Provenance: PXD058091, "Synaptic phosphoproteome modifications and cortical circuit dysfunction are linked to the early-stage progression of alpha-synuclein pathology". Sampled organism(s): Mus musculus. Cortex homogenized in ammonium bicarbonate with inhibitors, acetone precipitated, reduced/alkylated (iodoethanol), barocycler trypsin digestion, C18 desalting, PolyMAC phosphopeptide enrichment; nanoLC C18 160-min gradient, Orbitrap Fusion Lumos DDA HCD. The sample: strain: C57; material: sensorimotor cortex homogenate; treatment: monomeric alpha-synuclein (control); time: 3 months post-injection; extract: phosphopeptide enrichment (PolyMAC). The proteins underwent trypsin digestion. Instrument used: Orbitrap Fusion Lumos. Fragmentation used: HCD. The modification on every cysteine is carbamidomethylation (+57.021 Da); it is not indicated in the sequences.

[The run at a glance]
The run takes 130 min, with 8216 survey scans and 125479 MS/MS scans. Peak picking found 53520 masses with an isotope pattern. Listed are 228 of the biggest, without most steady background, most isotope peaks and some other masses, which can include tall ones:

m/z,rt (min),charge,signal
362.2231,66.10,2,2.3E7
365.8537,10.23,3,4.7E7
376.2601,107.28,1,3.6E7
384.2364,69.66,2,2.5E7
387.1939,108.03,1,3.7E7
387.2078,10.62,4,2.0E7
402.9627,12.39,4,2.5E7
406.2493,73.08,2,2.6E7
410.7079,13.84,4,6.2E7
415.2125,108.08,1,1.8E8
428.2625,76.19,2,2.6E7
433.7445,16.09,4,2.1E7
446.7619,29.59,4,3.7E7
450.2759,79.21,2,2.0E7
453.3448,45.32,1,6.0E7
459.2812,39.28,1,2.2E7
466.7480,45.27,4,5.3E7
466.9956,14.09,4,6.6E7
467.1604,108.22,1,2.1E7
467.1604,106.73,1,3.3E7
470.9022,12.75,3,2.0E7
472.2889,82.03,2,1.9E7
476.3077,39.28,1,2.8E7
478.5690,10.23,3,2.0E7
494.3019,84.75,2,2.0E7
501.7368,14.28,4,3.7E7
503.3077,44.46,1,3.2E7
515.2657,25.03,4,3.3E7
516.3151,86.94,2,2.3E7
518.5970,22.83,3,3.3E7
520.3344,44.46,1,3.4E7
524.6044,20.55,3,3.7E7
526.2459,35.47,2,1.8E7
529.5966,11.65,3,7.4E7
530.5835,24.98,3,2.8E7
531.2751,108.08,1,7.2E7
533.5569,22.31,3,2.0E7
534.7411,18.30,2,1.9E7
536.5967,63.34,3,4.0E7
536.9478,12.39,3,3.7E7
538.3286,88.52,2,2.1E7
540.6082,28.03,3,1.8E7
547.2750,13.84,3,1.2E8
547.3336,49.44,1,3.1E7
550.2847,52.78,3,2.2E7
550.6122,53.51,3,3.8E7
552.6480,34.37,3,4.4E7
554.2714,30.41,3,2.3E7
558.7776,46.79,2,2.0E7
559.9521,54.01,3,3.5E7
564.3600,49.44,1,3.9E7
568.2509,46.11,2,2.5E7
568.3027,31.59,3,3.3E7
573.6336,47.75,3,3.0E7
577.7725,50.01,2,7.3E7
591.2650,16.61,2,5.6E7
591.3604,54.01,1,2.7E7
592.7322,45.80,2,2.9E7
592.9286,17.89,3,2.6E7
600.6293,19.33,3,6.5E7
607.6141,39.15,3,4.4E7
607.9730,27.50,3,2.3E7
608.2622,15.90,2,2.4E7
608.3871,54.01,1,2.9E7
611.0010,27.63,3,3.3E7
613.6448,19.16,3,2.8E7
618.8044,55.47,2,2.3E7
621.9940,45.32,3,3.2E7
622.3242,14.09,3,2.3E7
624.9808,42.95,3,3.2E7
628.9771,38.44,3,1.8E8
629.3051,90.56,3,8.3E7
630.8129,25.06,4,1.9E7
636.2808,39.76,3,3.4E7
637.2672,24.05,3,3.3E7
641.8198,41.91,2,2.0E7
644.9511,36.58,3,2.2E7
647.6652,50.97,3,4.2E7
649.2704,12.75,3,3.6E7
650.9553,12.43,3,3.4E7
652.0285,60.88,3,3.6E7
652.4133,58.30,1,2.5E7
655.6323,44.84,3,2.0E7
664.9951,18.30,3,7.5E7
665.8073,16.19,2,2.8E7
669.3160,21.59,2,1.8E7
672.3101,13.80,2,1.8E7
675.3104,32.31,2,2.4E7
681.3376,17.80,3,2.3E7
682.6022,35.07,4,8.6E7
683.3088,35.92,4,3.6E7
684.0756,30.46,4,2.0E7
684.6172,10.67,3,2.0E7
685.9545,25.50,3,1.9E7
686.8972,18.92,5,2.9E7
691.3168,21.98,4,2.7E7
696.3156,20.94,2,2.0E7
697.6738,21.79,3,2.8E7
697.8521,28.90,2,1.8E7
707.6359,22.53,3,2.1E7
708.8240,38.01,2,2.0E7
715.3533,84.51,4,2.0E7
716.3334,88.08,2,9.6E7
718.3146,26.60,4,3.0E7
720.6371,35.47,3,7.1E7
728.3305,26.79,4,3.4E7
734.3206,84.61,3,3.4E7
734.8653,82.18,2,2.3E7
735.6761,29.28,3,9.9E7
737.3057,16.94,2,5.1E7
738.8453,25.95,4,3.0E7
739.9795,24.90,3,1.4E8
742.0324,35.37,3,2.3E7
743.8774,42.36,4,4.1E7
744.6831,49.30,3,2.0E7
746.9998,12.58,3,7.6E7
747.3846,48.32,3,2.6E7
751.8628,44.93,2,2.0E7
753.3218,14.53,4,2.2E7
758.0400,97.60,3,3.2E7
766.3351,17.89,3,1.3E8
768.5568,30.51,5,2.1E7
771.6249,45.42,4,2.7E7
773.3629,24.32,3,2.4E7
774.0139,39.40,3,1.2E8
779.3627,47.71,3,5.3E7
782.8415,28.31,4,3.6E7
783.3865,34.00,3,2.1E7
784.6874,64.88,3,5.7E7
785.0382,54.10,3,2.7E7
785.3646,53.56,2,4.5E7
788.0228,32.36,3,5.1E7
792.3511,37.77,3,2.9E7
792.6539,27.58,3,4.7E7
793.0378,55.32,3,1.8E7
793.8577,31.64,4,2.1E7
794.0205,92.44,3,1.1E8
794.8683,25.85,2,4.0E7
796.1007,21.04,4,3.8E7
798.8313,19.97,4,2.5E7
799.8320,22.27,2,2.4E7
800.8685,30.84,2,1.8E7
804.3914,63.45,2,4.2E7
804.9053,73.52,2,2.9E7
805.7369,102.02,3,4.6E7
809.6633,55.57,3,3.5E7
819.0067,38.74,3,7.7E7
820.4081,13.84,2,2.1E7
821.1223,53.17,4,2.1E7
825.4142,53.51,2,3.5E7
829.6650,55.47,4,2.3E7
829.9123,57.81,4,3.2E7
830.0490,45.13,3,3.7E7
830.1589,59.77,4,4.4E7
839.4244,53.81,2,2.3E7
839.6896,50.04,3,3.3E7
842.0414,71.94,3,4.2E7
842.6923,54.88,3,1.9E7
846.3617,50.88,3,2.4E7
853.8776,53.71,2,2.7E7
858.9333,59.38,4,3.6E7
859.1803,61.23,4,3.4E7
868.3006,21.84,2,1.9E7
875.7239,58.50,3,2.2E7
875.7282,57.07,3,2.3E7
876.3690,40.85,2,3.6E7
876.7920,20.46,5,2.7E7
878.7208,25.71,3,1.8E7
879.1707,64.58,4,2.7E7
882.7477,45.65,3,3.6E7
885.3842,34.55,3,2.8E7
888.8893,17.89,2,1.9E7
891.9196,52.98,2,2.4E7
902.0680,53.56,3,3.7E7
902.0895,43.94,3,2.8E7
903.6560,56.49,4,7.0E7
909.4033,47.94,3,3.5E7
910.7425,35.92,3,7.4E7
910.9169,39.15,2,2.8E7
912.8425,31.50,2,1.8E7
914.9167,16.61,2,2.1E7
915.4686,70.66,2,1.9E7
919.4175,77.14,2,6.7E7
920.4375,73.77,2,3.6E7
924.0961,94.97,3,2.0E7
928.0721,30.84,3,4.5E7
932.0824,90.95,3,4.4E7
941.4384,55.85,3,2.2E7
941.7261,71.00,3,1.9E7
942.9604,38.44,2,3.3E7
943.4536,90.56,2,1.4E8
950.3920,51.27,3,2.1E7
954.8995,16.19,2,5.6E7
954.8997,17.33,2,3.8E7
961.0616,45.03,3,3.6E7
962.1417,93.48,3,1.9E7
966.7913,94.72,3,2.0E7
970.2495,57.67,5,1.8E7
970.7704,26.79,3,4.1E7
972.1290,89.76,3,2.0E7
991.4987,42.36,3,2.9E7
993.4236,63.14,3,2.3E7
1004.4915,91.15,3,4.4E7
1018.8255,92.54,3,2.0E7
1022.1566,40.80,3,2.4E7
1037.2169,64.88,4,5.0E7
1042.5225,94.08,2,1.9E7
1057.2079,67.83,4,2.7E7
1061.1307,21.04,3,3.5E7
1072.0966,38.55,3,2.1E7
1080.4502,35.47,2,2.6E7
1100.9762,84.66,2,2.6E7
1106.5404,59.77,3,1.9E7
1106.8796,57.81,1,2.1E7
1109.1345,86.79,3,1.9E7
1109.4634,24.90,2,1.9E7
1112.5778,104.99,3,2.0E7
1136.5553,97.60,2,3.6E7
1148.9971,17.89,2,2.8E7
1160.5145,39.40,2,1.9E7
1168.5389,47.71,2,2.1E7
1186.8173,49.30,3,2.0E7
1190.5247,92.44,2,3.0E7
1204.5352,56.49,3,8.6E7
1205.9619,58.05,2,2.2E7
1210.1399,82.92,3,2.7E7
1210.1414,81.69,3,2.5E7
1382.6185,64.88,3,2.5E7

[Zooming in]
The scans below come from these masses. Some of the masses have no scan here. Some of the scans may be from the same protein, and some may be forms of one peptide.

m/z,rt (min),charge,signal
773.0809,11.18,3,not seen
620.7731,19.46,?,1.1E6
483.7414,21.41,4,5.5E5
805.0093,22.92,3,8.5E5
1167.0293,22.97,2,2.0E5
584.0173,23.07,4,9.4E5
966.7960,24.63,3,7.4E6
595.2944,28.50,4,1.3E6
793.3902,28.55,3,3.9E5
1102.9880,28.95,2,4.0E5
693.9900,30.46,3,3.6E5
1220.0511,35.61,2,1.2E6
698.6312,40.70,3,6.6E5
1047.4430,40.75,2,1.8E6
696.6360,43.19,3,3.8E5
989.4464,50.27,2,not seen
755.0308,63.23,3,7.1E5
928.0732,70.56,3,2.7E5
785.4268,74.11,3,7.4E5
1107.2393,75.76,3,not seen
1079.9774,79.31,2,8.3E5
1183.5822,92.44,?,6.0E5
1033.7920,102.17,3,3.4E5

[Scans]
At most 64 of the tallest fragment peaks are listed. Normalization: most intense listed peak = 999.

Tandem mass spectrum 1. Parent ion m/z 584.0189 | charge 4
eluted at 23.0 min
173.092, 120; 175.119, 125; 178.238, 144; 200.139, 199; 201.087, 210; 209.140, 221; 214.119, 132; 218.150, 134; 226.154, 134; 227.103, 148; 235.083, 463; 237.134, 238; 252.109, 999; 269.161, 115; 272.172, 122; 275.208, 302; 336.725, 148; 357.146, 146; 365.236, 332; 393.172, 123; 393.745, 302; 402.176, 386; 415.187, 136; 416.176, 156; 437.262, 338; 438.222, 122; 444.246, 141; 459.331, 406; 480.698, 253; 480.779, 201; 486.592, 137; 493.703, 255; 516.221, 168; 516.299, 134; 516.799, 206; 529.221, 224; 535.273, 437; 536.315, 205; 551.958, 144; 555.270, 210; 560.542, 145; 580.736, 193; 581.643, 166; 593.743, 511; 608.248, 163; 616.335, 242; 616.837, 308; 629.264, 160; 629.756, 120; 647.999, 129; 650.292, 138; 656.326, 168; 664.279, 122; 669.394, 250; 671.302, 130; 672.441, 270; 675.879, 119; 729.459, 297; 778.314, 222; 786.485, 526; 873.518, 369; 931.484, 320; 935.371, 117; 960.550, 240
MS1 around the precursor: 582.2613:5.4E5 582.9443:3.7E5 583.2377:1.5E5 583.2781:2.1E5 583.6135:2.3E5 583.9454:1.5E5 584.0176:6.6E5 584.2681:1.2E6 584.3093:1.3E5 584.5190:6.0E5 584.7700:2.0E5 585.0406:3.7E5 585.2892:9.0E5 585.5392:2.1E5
Match: NHPGSDTS(ph)PEAEASSGGGGVALKK (confidence 70%); NHPGSDT(ph)SPEAEASSGGGGVALKK (confidence 20%)
The doubt is over which residue is modified.
From: Large neutral amino acids transporter small subunit 2 (Slc7a8, Q9QXW9)
Marked peaks (top candidate):
mz,ion
252.109,b2
786.485,y9
235.083,b2-NH3
459.331,y4
873.518,y10
437.262,y10++
365.236,y8++
616.837,y14++ iso1
275.208,y2
393.745,y9++
729.459,y8
672.441,y7
616.335,y14++
960.550,y11
778.314,b8-H3PO4
201.087,int EA
480.779,y11++
608.248,b6
227.103,int PE
336.725,y7++
486.592,y16+++
516.299,y12++
214.119,int GGV
173.092,int EA-CO

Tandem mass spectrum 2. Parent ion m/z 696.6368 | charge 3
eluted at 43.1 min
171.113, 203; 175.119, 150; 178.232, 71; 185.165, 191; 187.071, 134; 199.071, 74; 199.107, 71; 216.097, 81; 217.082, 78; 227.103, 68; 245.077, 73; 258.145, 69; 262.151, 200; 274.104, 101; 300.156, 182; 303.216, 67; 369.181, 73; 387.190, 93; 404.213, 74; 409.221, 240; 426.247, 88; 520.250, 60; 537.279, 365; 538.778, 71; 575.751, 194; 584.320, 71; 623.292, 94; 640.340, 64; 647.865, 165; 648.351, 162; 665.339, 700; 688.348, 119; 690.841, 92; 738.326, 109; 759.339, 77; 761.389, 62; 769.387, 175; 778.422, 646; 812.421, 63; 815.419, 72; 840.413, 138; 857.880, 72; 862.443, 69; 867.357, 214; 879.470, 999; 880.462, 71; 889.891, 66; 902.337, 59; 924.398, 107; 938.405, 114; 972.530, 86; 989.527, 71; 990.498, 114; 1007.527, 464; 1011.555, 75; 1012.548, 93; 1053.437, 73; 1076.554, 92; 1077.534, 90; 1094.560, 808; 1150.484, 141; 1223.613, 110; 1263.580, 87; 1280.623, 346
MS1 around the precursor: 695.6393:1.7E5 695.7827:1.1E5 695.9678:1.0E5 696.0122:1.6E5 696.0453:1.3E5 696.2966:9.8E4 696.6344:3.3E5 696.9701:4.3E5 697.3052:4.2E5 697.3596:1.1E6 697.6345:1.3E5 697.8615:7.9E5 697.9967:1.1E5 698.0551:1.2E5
Match: RSS(ph)LVDEAPEDEEFEQK (confidence 60%); RS(ph)SLVDEAPEDEEFEQK (confidence 40%)
The doubt is over which residue is modified.
From: Pericentriolar material 1 protein (Pcm1, Q9R0L6)
Marked peaks (top candidate):
mz,ion
867.357,b7
575.751,y9++
769.387,b7-H3PO4
1150.484,y9
840.413,b8-H3PO4
938.405,b8
738.326,b6
924.398,y7
623.292,b5
387.190,y3-NH3
426.247,b4-H3PO4
404.213,y3
1053.437,y8
258.145,y2-NH3
640.340,b6-H3PO4
Probable co-eluting peptide: LGESQTLQQFSR (2+, m/z 697.36): b2 171.113, y1 175.119, y2 262.151, b3 300.156, y3 409.221, y4 537.279, y5 665.339, y6 778.422, y7 879.470, y8 1007.527, y9 1094.560, y11 1280.623

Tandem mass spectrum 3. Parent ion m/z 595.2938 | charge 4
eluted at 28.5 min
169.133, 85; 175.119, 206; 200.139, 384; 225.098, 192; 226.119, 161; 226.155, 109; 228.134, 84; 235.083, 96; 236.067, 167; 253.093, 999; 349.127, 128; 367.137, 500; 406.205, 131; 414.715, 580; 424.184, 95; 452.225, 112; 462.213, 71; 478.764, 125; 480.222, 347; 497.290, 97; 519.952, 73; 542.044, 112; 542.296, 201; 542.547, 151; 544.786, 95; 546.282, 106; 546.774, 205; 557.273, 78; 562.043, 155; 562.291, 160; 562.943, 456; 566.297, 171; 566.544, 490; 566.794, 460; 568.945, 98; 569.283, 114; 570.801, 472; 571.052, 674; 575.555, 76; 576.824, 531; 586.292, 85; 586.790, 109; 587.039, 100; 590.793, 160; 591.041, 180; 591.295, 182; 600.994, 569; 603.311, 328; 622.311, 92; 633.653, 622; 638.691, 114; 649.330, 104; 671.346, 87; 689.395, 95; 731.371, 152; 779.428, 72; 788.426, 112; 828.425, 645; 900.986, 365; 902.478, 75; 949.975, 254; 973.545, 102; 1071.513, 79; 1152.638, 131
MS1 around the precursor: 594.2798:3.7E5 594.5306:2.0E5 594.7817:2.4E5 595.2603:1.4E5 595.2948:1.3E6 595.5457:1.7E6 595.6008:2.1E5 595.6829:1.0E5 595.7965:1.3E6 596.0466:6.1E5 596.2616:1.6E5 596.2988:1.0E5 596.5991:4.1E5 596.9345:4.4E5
Match: DHNIPQES(ph)PKPVKPQGELER (confidence 99%)
From: Myosin-10 (Myh10, Q5SV64)
Marked peaks:
mz,ion
253.093,b2
571.052,parent-H3PO4++++ iso1
828.425,y7
633.653,y16+++
414.715,y7++
576.824,y10++
367.137,b3
570.801,parent-H3PO4++++
200.139,int NI-CO
900.986,y16-H3PO4++
480.222,b4
603.311,y5
949.975,y16++
175.119,y1
225.098,a2
591.295,parent-NH3++++ iso1
591.041,parent-NH3++++
226.119,int PQ
590.793,parent-H2O++++
731.371,y6
406.205,y7-NH3++
1152.638,y10
349.127,b3-H2O
478.764,y8++
788.426,y14-H3PO4++
452.225,a4
226.155,int PK
235.083,b2-H2O
689.395,y12++
671.346,y17+++
228.134,int NI
462.213,b4-H2O

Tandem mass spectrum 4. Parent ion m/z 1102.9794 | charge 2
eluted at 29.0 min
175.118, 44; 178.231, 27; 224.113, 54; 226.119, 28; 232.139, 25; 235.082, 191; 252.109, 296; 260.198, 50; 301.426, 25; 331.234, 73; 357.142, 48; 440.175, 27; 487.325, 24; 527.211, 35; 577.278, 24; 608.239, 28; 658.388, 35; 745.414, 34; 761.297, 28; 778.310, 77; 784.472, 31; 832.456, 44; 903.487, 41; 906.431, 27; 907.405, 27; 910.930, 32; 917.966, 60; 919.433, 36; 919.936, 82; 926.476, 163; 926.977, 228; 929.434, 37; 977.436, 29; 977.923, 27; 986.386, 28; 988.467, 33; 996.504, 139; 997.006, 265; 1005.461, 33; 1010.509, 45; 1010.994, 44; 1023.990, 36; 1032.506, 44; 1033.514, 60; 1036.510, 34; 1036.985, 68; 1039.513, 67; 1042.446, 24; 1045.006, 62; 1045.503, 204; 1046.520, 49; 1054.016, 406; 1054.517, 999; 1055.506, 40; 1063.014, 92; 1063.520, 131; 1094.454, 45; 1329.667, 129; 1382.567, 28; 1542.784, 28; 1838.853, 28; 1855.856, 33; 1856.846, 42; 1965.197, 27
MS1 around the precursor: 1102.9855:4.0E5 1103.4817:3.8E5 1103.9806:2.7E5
Match: NHPGSDTS(ph)PEAEASSGGGGVALK (confidence 75%); NHPGSDT(ph)SPEAEASSGGGGVALK (confidence 15%)
The doubt is over which residue is modified.
From: Large neutral amino acids transporter small subunit 2 (Slc7a8, Q9QXW9)
Marked peaks (top candidate):
mz,ion
252.109,b2
235.082,b2-NH3
1329.667,y15
778.310,b8-H3PO4
331.234,y3
224.113,a2
260.198,y2
357.142,int PGSD
1094.454,parent-NH3++
832.456,y10
1856.846,y21-H3PO4 iso1
903.487,y11
658.388,y8
745.414,y9
1855.856,y21-H3PO4
977.436,y21++
608.239,b6
487.325,y5

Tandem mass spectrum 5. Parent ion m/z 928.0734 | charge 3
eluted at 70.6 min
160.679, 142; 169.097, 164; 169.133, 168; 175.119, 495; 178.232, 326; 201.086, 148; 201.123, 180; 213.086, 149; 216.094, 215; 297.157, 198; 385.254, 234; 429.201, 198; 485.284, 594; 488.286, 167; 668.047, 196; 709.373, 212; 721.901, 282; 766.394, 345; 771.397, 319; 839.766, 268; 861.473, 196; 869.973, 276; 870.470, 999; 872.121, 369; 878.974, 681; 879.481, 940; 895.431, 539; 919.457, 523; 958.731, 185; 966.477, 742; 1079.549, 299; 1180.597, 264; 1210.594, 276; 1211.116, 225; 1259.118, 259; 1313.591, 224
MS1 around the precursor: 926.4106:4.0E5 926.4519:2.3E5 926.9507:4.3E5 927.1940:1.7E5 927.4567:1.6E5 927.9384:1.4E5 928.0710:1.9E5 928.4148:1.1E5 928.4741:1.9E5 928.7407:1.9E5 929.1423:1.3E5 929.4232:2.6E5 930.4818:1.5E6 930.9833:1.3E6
Match: T(ph)PSELHNDNFS(ph)LSTIAEGSHPNVR (confidence 25%); T(ph)PSELHNDNFSLS(ph)TIAEGSHPNVR (confidence 25%); T(ph)PS(ph)ELHNDNFSLSTIAEGSHPNVR (confidence 15%); TPSELHNDNFS(ph)LS(ph)TIAEGSHPNVR (confidence 5%)
The doubt is over which residue is modified.
From: Chondroitin sulfate proteoglycan 5 (Cspg5, Q71M36), if the peptide is right
Marked peaks (top candidate):
mz,ion
966.477,y9
485.284,y4
895.431,y8
175.119,y1
766.394,y7
1079.549,y10
1180.597,y11
709.373,y6

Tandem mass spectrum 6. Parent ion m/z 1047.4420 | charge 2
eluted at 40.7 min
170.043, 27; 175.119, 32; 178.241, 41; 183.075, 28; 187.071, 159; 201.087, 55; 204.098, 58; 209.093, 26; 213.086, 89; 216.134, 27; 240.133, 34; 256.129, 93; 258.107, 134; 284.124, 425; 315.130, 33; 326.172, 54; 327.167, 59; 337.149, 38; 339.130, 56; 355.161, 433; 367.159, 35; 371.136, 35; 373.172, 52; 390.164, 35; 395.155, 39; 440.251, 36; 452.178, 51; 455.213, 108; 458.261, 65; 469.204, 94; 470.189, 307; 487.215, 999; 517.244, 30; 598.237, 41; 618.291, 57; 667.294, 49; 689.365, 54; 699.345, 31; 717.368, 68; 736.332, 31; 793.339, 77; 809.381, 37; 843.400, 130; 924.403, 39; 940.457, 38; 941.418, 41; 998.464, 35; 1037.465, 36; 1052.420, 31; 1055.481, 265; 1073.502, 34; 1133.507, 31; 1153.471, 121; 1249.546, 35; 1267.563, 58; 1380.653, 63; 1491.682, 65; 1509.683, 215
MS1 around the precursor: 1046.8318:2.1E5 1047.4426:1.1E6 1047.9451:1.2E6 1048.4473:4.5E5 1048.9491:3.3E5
Match: LSKECVGS(ph)PDPDLEPGEAN (confidence 99%)
From: GRIP1-associated protein 1 (Gripap1, Q8VD04)
Marked peaks:
mz,ion
487.215,y5
355.161,int PGEA
284.124,int EPG
470.189,y5-NH3
1055.481,b10-H3PO4
1509.683,b14-H3PO4
187.071,y2-NH3
258.107,int GEA
843.400,b8-H3PO4
1153.471,b10
455.213,int PDLE
469.204,y5-H2O
213.086,int PD
717.368,b6
458.261,b4
1380.653,b13-H3PO4
204.098,y2
1267.563,b12-H3PO4
618.291,b5
201.087,int EA
326.172,int PDL
689.365,a6
667.294,int PDPDLE
598.237,y6-H2O
941.418,y9
924.403,y9-NH3
940.457,b9-H3PO4
440.251,b4-H2O
390.164,y4
998.464,parent-H3PO4++
315.130,y3-H2O
699.345,b6-H2O
517.244,int KECV
183.075,int EA-H2O
216.134,int SK

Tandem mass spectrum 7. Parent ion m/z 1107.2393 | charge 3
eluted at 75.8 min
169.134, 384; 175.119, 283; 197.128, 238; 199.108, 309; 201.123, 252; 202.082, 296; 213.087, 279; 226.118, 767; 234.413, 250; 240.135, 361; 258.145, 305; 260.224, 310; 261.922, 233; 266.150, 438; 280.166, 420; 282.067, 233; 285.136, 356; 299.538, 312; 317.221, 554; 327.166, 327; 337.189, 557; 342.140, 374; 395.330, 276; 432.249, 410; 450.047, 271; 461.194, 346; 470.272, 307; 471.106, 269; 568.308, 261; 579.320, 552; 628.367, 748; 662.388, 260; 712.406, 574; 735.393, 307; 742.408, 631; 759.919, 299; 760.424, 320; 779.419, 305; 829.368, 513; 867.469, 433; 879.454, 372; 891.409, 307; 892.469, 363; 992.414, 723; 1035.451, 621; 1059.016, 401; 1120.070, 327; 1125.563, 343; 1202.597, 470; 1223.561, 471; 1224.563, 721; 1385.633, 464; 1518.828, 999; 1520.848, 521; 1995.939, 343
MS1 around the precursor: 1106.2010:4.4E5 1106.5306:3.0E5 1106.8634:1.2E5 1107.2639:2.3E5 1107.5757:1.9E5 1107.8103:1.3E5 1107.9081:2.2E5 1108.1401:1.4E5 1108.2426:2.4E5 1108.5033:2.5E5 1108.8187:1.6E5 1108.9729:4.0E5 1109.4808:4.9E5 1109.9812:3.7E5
Match: NSS(ph)AITSPKGSLPPAALEPQTTVIHNPVDGIK (confidence 45%); NSSAITS(ph)PKGSLPPAALEPQTTVIHNPVDGIK (confidence 30%); NSSAIT(ph)SPKGSLPPAALEPQTTVIHNPVDGIK (confidence 5%)
The doubt is over which residue is modified.
From: Calcium/calmodulin-dependent protein kinase type II subunit beta (Camk2b, P28652), if the peptide is right
Marked peaks (top candidate):
mz,ion
1518.828,y14
628.367,y6
742.408,y7
337.189,int PPAA
317.221,y3
1223.561,b12
266.150,int PPA
432.249,y4
342.140,b4-H3PO4
879.454,y8
240.135,int PAA
327.166,int PQT
760.424,y14++ iso1
258.145,int GSL
759.919,y14++
202.082,b2

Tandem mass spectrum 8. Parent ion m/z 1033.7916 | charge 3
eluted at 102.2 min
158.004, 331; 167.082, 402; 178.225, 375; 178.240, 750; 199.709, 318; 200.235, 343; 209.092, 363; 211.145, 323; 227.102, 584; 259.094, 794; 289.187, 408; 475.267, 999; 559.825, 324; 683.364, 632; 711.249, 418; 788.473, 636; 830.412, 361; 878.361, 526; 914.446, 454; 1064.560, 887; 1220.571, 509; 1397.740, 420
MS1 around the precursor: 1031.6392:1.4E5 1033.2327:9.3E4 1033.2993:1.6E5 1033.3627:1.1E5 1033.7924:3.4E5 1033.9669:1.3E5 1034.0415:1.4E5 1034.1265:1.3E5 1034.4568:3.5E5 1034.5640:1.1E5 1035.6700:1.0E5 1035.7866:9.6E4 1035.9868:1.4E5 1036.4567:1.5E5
Match: VGAGS(ph)QTVETGS(ph)ETEEEAIFESLIWAAK (confidence 10%); VGAGS(ph)QT(ph)VETGSETEEEAIFESLIWAAK (confidence 10%); VGAGSQT(ph)VETGS(ph)ETEEEAIFESLIWAAK (confidence 5%); VGAGS(ph)QTVET(ph)GSETEEEAIFESLIWAAK (confidence 5%)
The doubt is over which residue is modified.
From: G-protein coupled receptor-associated sorting protein 1 (Gprasp1, Q5U4C1), if the peptide is right
Marked peaks (top candidate):
mz,ion
475.267,y4
1064.560,y9
788.473,y7
289.187,y3

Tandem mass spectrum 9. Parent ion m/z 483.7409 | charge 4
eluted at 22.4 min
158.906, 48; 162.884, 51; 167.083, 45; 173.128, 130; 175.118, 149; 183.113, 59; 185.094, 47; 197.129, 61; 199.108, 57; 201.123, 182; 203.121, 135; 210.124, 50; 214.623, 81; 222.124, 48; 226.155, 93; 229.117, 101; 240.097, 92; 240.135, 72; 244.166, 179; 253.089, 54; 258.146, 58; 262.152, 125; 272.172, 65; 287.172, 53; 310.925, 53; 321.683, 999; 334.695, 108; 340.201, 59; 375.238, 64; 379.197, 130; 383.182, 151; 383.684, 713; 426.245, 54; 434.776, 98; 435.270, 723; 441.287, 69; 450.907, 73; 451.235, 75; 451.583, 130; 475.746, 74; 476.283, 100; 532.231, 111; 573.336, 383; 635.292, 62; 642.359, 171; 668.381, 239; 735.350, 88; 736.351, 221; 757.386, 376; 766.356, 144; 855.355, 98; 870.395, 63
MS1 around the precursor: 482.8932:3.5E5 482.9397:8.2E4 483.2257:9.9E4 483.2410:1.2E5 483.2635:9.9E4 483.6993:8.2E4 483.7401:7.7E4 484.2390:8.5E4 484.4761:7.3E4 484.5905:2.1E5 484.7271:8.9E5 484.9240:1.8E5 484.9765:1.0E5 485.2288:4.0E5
Match: unassigned

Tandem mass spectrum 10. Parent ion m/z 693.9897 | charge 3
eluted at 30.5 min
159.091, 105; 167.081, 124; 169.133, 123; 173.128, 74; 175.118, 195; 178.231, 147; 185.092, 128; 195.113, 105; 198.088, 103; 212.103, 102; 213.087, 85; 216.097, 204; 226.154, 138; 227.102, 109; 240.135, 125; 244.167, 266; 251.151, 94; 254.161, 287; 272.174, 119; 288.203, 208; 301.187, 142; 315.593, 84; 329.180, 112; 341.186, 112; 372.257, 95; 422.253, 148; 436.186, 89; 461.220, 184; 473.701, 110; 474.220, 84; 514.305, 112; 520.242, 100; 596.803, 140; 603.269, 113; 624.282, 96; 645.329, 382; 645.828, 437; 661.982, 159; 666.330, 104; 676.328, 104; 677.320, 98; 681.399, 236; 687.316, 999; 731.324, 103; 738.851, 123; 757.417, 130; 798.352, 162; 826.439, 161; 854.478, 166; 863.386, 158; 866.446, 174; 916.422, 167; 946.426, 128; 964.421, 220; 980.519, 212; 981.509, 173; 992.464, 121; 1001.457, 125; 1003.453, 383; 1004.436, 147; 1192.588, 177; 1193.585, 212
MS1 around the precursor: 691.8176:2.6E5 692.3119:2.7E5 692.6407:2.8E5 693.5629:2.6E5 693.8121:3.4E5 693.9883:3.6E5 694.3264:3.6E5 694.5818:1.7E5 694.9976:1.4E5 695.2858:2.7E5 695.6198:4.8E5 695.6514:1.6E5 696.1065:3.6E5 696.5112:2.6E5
Match: RPS(ph)VTQGTGLSTQPECGPK (confidence 95%)
From: Non-lysosomal glucosylceramidase (Gba2, Q69ZF3)
Marked peaks:
mz,ion
687.316,y6
1003.453,y9
254.161,b2
244.167,y2
964.421,b9
216.097,int GTG
461.220,y4
866.446,b9-H3PO4
916.422,y8
798.352,y7-NH3
422.253,b4-H3PO4
301.187,y3
226.154,y2-H2O
946.426,b9-H2O
603.269,b5-H2O
329.180,int VTQ
731.324,b6-H2O
198.088,int GTG-H2O

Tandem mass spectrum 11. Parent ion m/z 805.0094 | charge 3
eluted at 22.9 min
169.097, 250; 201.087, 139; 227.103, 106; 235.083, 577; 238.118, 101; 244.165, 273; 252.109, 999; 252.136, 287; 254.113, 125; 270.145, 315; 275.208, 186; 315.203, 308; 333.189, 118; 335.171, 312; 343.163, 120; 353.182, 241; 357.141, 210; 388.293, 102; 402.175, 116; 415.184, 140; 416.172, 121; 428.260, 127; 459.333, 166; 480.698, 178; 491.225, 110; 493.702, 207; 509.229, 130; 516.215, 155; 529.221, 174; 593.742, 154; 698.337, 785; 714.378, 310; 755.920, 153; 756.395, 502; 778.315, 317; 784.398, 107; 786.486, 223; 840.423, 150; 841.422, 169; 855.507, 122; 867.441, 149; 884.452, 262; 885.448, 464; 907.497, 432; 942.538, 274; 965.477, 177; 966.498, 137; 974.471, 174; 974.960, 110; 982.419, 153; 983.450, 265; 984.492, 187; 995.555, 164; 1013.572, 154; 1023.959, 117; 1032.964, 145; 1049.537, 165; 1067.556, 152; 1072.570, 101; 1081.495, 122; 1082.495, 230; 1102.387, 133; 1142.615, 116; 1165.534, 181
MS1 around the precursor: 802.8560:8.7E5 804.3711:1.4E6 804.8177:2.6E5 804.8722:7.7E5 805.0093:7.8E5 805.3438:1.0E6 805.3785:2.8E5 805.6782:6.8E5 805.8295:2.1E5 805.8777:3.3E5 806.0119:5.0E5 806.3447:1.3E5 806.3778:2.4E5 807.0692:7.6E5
Match: NHPGSDTS(ph)PEAEASS(ph)GGGGVALKK (confidence 55%); NHPGS(ph)DTSPEAEASS(ph)GGGGVALKK (confidence 20%); NHPGSDT(ph)SPEAEASS(ph)GGGGVALKK (confidence 10%)
The doubt is over which residue is modified.
From: Large neutral amino acids transporter small subunit 2 (Slc7a8, Q9QXW9)
Marked peaks (top candidate):
mz,ion
252.109,b2
235.083,b2-NH3
778.315,b8-H3PO4
942.538,y11-H3PO4
786.486,y9
357.141,int PGSD
275.208,y2
459.333,y4
1013.572,y12-H3PO4
1102.387,b10
428.260,y10-H3PO4++
855.507,y10-H3PO4
1142.615,y13-H3PO4
388.293,y3

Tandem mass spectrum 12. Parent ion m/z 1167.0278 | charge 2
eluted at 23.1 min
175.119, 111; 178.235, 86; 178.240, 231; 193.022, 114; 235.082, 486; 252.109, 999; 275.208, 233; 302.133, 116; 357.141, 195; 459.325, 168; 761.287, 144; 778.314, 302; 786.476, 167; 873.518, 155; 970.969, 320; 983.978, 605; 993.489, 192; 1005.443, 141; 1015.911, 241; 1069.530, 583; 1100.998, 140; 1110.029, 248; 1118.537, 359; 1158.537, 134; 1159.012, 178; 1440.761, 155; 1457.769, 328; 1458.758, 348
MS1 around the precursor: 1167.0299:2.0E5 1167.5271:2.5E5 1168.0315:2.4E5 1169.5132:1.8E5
Match: NHPGSDTS(ph)PEAEASSGGGGVALKK (confidence 65%); NHPGS(ph)DTSPEAEASSGGGGVALKK (confidence 15%); NHPGSDT(ph)SPEAEASSGGGGVALKK (confidence 5%)
The doubt is over which residue is modified.
From: Large neutral amino acids transporter small subunit 2 (Slc7a8, Q9QXW9)
Marked peaks (top candidate):
mz,ion
252.109,b2
235.082,b2-NH3
1457.769,y16
778.314,b8-H3PO4
275.208,y2
357.141,int PGSD
459.325,y4
786.476,y9
1440.761,y16-NH3
873.518,y10
1100.998,y23-H2O++

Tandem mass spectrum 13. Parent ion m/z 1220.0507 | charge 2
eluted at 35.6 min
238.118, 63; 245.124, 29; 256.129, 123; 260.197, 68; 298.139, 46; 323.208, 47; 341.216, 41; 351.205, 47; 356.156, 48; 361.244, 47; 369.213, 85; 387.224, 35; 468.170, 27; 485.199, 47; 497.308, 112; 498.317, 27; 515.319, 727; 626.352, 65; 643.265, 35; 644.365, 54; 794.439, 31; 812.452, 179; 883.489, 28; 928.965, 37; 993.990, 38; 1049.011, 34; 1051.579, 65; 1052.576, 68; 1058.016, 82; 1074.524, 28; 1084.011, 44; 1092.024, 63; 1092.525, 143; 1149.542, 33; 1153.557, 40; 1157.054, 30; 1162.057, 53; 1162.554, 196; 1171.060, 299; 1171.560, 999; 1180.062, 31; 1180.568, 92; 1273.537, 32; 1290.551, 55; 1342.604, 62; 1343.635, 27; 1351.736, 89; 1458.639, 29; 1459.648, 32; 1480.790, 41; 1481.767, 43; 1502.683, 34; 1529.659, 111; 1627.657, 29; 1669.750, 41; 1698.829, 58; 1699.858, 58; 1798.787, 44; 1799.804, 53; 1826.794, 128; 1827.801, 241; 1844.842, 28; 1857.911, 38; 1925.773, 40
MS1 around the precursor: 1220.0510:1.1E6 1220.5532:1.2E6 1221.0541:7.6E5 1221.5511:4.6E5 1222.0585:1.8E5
Match: TGS(ph)QEGTSMEGSRPAAPAEPGTLK (confidence 70%); T(ph)GSQEGTSMEGSRPAAPAEPGTLK (confidence 20%); TGSQEGT(ph)SMEGSRPAAPAEPGTLK (confidence 5%)
The doubt is over which residue is modified.
From: Protein HID1 (Hid1, Q8R1F6)
Marked peaks (top candidate):
mz,ion
515.319,y5
1171.060,parent-H3PO4++
1827.801,b19-H3PO4 iso1
812.452,y8
1092.525,y22-H3PO4++ iso1
1826.794,b19-H3PO4
256.129,int PGT
497.308,y5-H2O
1529.659,b16-H3PO4
1351.736,y14
369.213,int PGTL
260.197,y2
1052.576,y11 iso1
626.352,y6-H2O
1051.579,y11
238.118,int PGT-H2O
1092.024,y22-H3PO4++
1698.829,y17
1290.551,b13-H3PO4
644.365,y6
356.156,b4-H3PO4
485.199,b5-H3PO4
361.244,y3
298.139,int PAE
1480.790,y15
928.965,y19++
643.265,b7-H3PO4
1049.011,y21-NH3++
1459.648,b15-H3PO4 iso1
794.439,y8-H2O
1627.657,b16
1458.639,b15-H3PO4
883.489,y9

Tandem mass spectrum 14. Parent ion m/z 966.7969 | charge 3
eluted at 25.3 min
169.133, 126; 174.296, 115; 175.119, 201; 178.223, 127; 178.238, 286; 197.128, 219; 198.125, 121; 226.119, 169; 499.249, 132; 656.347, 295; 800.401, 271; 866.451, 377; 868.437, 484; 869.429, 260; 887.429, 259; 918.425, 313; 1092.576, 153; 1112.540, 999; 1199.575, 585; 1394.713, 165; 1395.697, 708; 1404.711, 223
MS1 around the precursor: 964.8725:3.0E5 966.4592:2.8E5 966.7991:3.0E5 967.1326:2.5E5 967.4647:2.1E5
Match: S(ph)PSQQRLSPQGQQPVSPQSGSPQQQR with an M+1 precursor (confidence 40%); SPSQQRLS(ph)PQGQQPVSPQSGSPQQQR with an M+1 precursor (confidence 35%); SPS(ph)QQRLSPQGQQPVSPQSGSPQQQR with an M+1 precursor (confidence 10%)
The doubt is over which residue is modified.
From: Synapsin-3 (Syn3, Q8JZP2)
Marked peaks (top candidate):
mz,ion
1112.540,y10
1395.697,y13
1199.575,y11
866.451,b8-H3PO4
656.347,y5
800.401,y7
869.429,y8-H2O
887.429,y8
197.128,int PV
175.119,y1
226.119,int PQ
169.133,int PV-CO
198.125,int PQ-CO

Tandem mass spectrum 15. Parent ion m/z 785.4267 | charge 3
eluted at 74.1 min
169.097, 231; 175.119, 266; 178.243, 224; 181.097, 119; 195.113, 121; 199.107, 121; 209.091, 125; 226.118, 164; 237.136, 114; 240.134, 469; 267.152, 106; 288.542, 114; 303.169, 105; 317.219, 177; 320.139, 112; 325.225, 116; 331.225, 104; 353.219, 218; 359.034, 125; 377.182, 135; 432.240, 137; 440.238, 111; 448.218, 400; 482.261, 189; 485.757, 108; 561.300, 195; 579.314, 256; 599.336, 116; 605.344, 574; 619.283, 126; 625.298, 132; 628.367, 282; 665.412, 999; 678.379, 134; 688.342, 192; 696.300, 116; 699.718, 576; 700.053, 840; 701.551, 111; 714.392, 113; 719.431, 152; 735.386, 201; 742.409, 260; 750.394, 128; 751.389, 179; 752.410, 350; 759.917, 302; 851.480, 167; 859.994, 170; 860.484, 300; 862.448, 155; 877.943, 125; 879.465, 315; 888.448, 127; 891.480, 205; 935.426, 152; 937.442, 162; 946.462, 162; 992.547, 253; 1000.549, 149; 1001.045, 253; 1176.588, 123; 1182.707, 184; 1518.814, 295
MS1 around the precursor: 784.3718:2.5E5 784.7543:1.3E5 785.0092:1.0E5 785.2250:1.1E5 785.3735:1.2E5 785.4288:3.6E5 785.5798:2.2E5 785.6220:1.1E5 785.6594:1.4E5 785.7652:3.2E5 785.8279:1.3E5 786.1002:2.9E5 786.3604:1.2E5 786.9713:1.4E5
Match: GSLPPAALEPQTTVIHNPVDGIK (confidence 90%)
From: Calcium/calmodulin-dependent protein kinase type II subunit beta (Camk2b, P28652)
Marked peaks:
mz,ion
700.053,y20+++ iso1
699.718,y20+++
240.134,b3-H2O
879.465,y8
759.917,y14++
1518.814,y14
628.367,y6
742.409,y7
579.314,int PPAALE
992.547,y9
1001.045,y19++ iso1
353.219,int PAAL
482.261,int PAALE
317.219,y3
862.448,y8-NH3
1000.549,y19++
432.240,y4
440.238,y8++

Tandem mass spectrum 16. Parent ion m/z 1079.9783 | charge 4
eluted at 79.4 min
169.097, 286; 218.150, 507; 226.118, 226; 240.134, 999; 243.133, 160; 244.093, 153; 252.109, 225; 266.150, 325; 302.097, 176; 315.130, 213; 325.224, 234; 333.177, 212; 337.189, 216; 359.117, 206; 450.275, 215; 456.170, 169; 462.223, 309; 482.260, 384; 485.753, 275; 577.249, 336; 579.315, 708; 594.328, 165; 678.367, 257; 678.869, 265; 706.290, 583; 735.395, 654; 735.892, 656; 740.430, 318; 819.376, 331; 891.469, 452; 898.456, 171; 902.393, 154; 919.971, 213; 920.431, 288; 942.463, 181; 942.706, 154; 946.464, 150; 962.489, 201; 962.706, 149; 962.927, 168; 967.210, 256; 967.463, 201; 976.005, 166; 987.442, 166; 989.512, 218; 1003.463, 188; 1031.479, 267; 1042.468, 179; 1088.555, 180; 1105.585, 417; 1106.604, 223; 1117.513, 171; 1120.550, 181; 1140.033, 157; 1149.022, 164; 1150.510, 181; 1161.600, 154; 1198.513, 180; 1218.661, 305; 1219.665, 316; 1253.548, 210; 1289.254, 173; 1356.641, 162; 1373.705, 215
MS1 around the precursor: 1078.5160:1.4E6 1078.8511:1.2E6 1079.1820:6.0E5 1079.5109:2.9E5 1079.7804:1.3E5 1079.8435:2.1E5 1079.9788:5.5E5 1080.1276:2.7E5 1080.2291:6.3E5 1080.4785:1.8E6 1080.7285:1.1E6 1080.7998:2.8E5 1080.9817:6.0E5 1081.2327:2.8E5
Match: no peptide assigned

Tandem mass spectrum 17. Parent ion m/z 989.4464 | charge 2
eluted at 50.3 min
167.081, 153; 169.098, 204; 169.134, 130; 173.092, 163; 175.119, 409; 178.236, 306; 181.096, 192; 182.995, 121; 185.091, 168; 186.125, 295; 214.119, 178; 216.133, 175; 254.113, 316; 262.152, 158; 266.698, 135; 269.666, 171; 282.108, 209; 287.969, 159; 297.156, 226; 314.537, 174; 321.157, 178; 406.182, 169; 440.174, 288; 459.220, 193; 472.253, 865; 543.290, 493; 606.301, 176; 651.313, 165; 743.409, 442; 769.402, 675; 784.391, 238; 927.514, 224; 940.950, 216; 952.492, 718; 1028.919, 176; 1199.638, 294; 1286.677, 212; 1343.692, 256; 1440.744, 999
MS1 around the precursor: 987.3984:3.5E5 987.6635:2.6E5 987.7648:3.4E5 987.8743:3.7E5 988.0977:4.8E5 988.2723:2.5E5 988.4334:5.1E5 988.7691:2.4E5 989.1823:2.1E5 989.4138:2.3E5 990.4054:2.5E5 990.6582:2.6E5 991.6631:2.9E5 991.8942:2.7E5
Match: SADS(ph)PPGSSGQALSLAPAER (confidence 70%); S(ph)ADSPPGSSGQALSLAPAER (confidence 20%)
The doubt is over which residue is modified.
From: Sine oculis-binding protein homolog (Sobp, Q0P5V2)
Marked peaks (top candidate):
mz,ion
1440.744,y15
472.253,y4
769.402,y16++
543.290,y5
743.409,y7
175.119,y1
1199.638,y12
440.174,b5-H3PO4
1343.692,y14
1286.677,y13
169.098,int AP

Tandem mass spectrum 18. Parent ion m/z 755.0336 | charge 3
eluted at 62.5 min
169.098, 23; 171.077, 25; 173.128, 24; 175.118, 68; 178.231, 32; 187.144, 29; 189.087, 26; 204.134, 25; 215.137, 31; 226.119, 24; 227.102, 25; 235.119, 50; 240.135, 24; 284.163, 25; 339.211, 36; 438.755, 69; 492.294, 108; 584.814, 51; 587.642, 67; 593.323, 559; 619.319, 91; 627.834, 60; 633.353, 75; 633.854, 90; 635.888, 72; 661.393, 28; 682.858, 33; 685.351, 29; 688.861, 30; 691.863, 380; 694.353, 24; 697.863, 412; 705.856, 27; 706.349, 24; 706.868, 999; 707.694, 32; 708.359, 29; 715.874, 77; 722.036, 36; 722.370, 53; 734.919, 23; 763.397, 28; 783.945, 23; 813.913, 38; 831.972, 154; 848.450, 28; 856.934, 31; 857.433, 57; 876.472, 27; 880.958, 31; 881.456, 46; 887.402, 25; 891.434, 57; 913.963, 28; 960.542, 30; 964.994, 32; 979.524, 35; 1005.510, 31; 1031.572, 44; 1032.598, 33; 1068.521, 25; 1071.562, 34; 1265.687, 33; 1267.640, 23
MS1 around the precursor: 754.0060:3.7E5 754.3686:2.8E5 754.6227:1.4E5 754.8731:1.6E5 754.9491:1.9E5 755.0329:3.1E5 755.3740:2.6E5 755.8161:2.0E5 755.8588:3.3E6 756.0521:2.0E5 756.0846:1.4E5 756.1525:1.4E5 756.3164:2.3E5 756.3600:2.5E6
Match: SSSPSRFSGDSPIHGSASTLER with an M+1 precursor (confidence 45%)
From: ubiquitinyl hydrolase 1 (Usp31, E9Q6Y8), if the peptide is right
Marked peaks:
mz,ion
619.319,y12-NH3++
175.118,y1
627.834,y12++
685.351,y13++
763.397,y7

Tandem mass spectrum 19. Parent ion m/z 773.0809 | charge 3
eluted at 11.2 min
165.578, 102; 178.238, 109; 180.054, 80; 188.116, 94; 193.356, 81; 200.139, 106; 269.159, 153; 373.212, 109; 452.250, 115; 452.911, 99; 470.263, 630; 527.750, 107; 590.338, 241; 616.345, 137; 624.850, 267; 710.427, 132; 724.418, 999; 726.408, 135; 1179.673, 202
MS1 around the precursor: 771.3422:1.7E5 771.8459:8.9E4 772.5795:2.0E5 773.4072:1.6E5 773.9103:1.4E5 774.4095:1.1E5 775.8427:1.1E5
Match: none found

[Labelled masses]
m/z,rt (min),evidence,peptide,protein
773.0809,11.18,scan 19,unknown,-
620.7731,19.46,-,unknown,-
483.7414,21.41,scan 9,unknown,-
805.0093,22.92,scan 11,NHPGSDTS(ph)PEAEASS(ph)GGGGVALKK (site uncertain),Slc7a8
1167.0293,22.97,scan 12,NHPGSDTS(ph)PEAEASSGGGGVALKK (site uncertain),Slc7a8
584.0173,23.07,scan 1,NHPGSDTS(ph)PEAEASSGGGGVALKK (site uncertain),Slc7a8
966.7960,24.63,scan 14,S(ph)PSQQRLSPQGQQPVSPQSGSPQQQR with an M+1 precursor (site uncertain),Syn3
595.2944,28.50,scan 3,DHNIPQES(ph)PKPVKPQGELER,Myh10
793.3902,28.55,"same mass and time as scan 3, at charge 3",DHNIPQES(ph)PKPVKPQGELER,Myh10
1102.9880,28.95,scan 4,NHPGSDTS(ph)PEAEASSGGGGVALK (site uncertain),Slc7a8
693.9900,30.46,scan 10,RPS(ph)VTQGTGLSTQPECGPK,Gba2
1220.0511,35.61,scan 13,TGS(ph)QEGTSMEGSRPAAPAEPGTLK (site uncertain),Hid1
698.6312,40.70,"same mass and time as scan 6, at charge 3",LSKECVGS(ph)PDPDLEPGEAN,Gripap1
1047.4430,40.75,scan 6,LSKECVGS(ph)PDPDLEPGEAN,Gripap1
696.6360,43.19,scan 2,RSS(ph)LVDEAPEDEEFEQK (site uncertain),Pcm1
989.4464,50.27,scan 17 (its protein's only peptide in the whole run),SADS(ph)PPGSSGQALSLAPAER (site uncertain),Sobp (rests on one peptide)
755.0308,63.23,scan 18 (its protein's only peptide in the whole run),SSSPSRFSGDSPIHGSASTLER with an M+1 precursor (only a guess),"Usp31, if the peptide is right (rests on one peptide)"
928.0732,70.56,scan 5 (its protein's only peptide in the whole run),T(ph)PSELHNDNFS(ph)LSTIAEGSHPNVR (only a guess),"Cspg5, if the peptide is right (rests on one peptide)"
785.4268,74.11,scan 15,GSLPPAALEPQTTVIHNPVDGIK,Camk2b
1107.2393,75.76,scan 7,NSS(ph)AITSPKGSLPPAALEPQTTVIHNPVDGIK (only a guess),"Camk2b, if the peptide is right"
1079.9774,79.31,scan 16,unknown,-
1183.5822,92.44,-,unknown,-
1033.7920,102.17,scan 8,VGAGS(ph)QTVETGS(ph)ETEEEAIFESLIWAAK (only a guess),"Gprasp1, if the peptide is right"

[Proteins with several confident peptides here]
- Scans 1, 4, 11 and 12: 2 peptides of Large neutral amino acids transporter small subunit 2 (Slc7a8, Q9QXW9). These scans cover residues 14-37 of its 531 residues.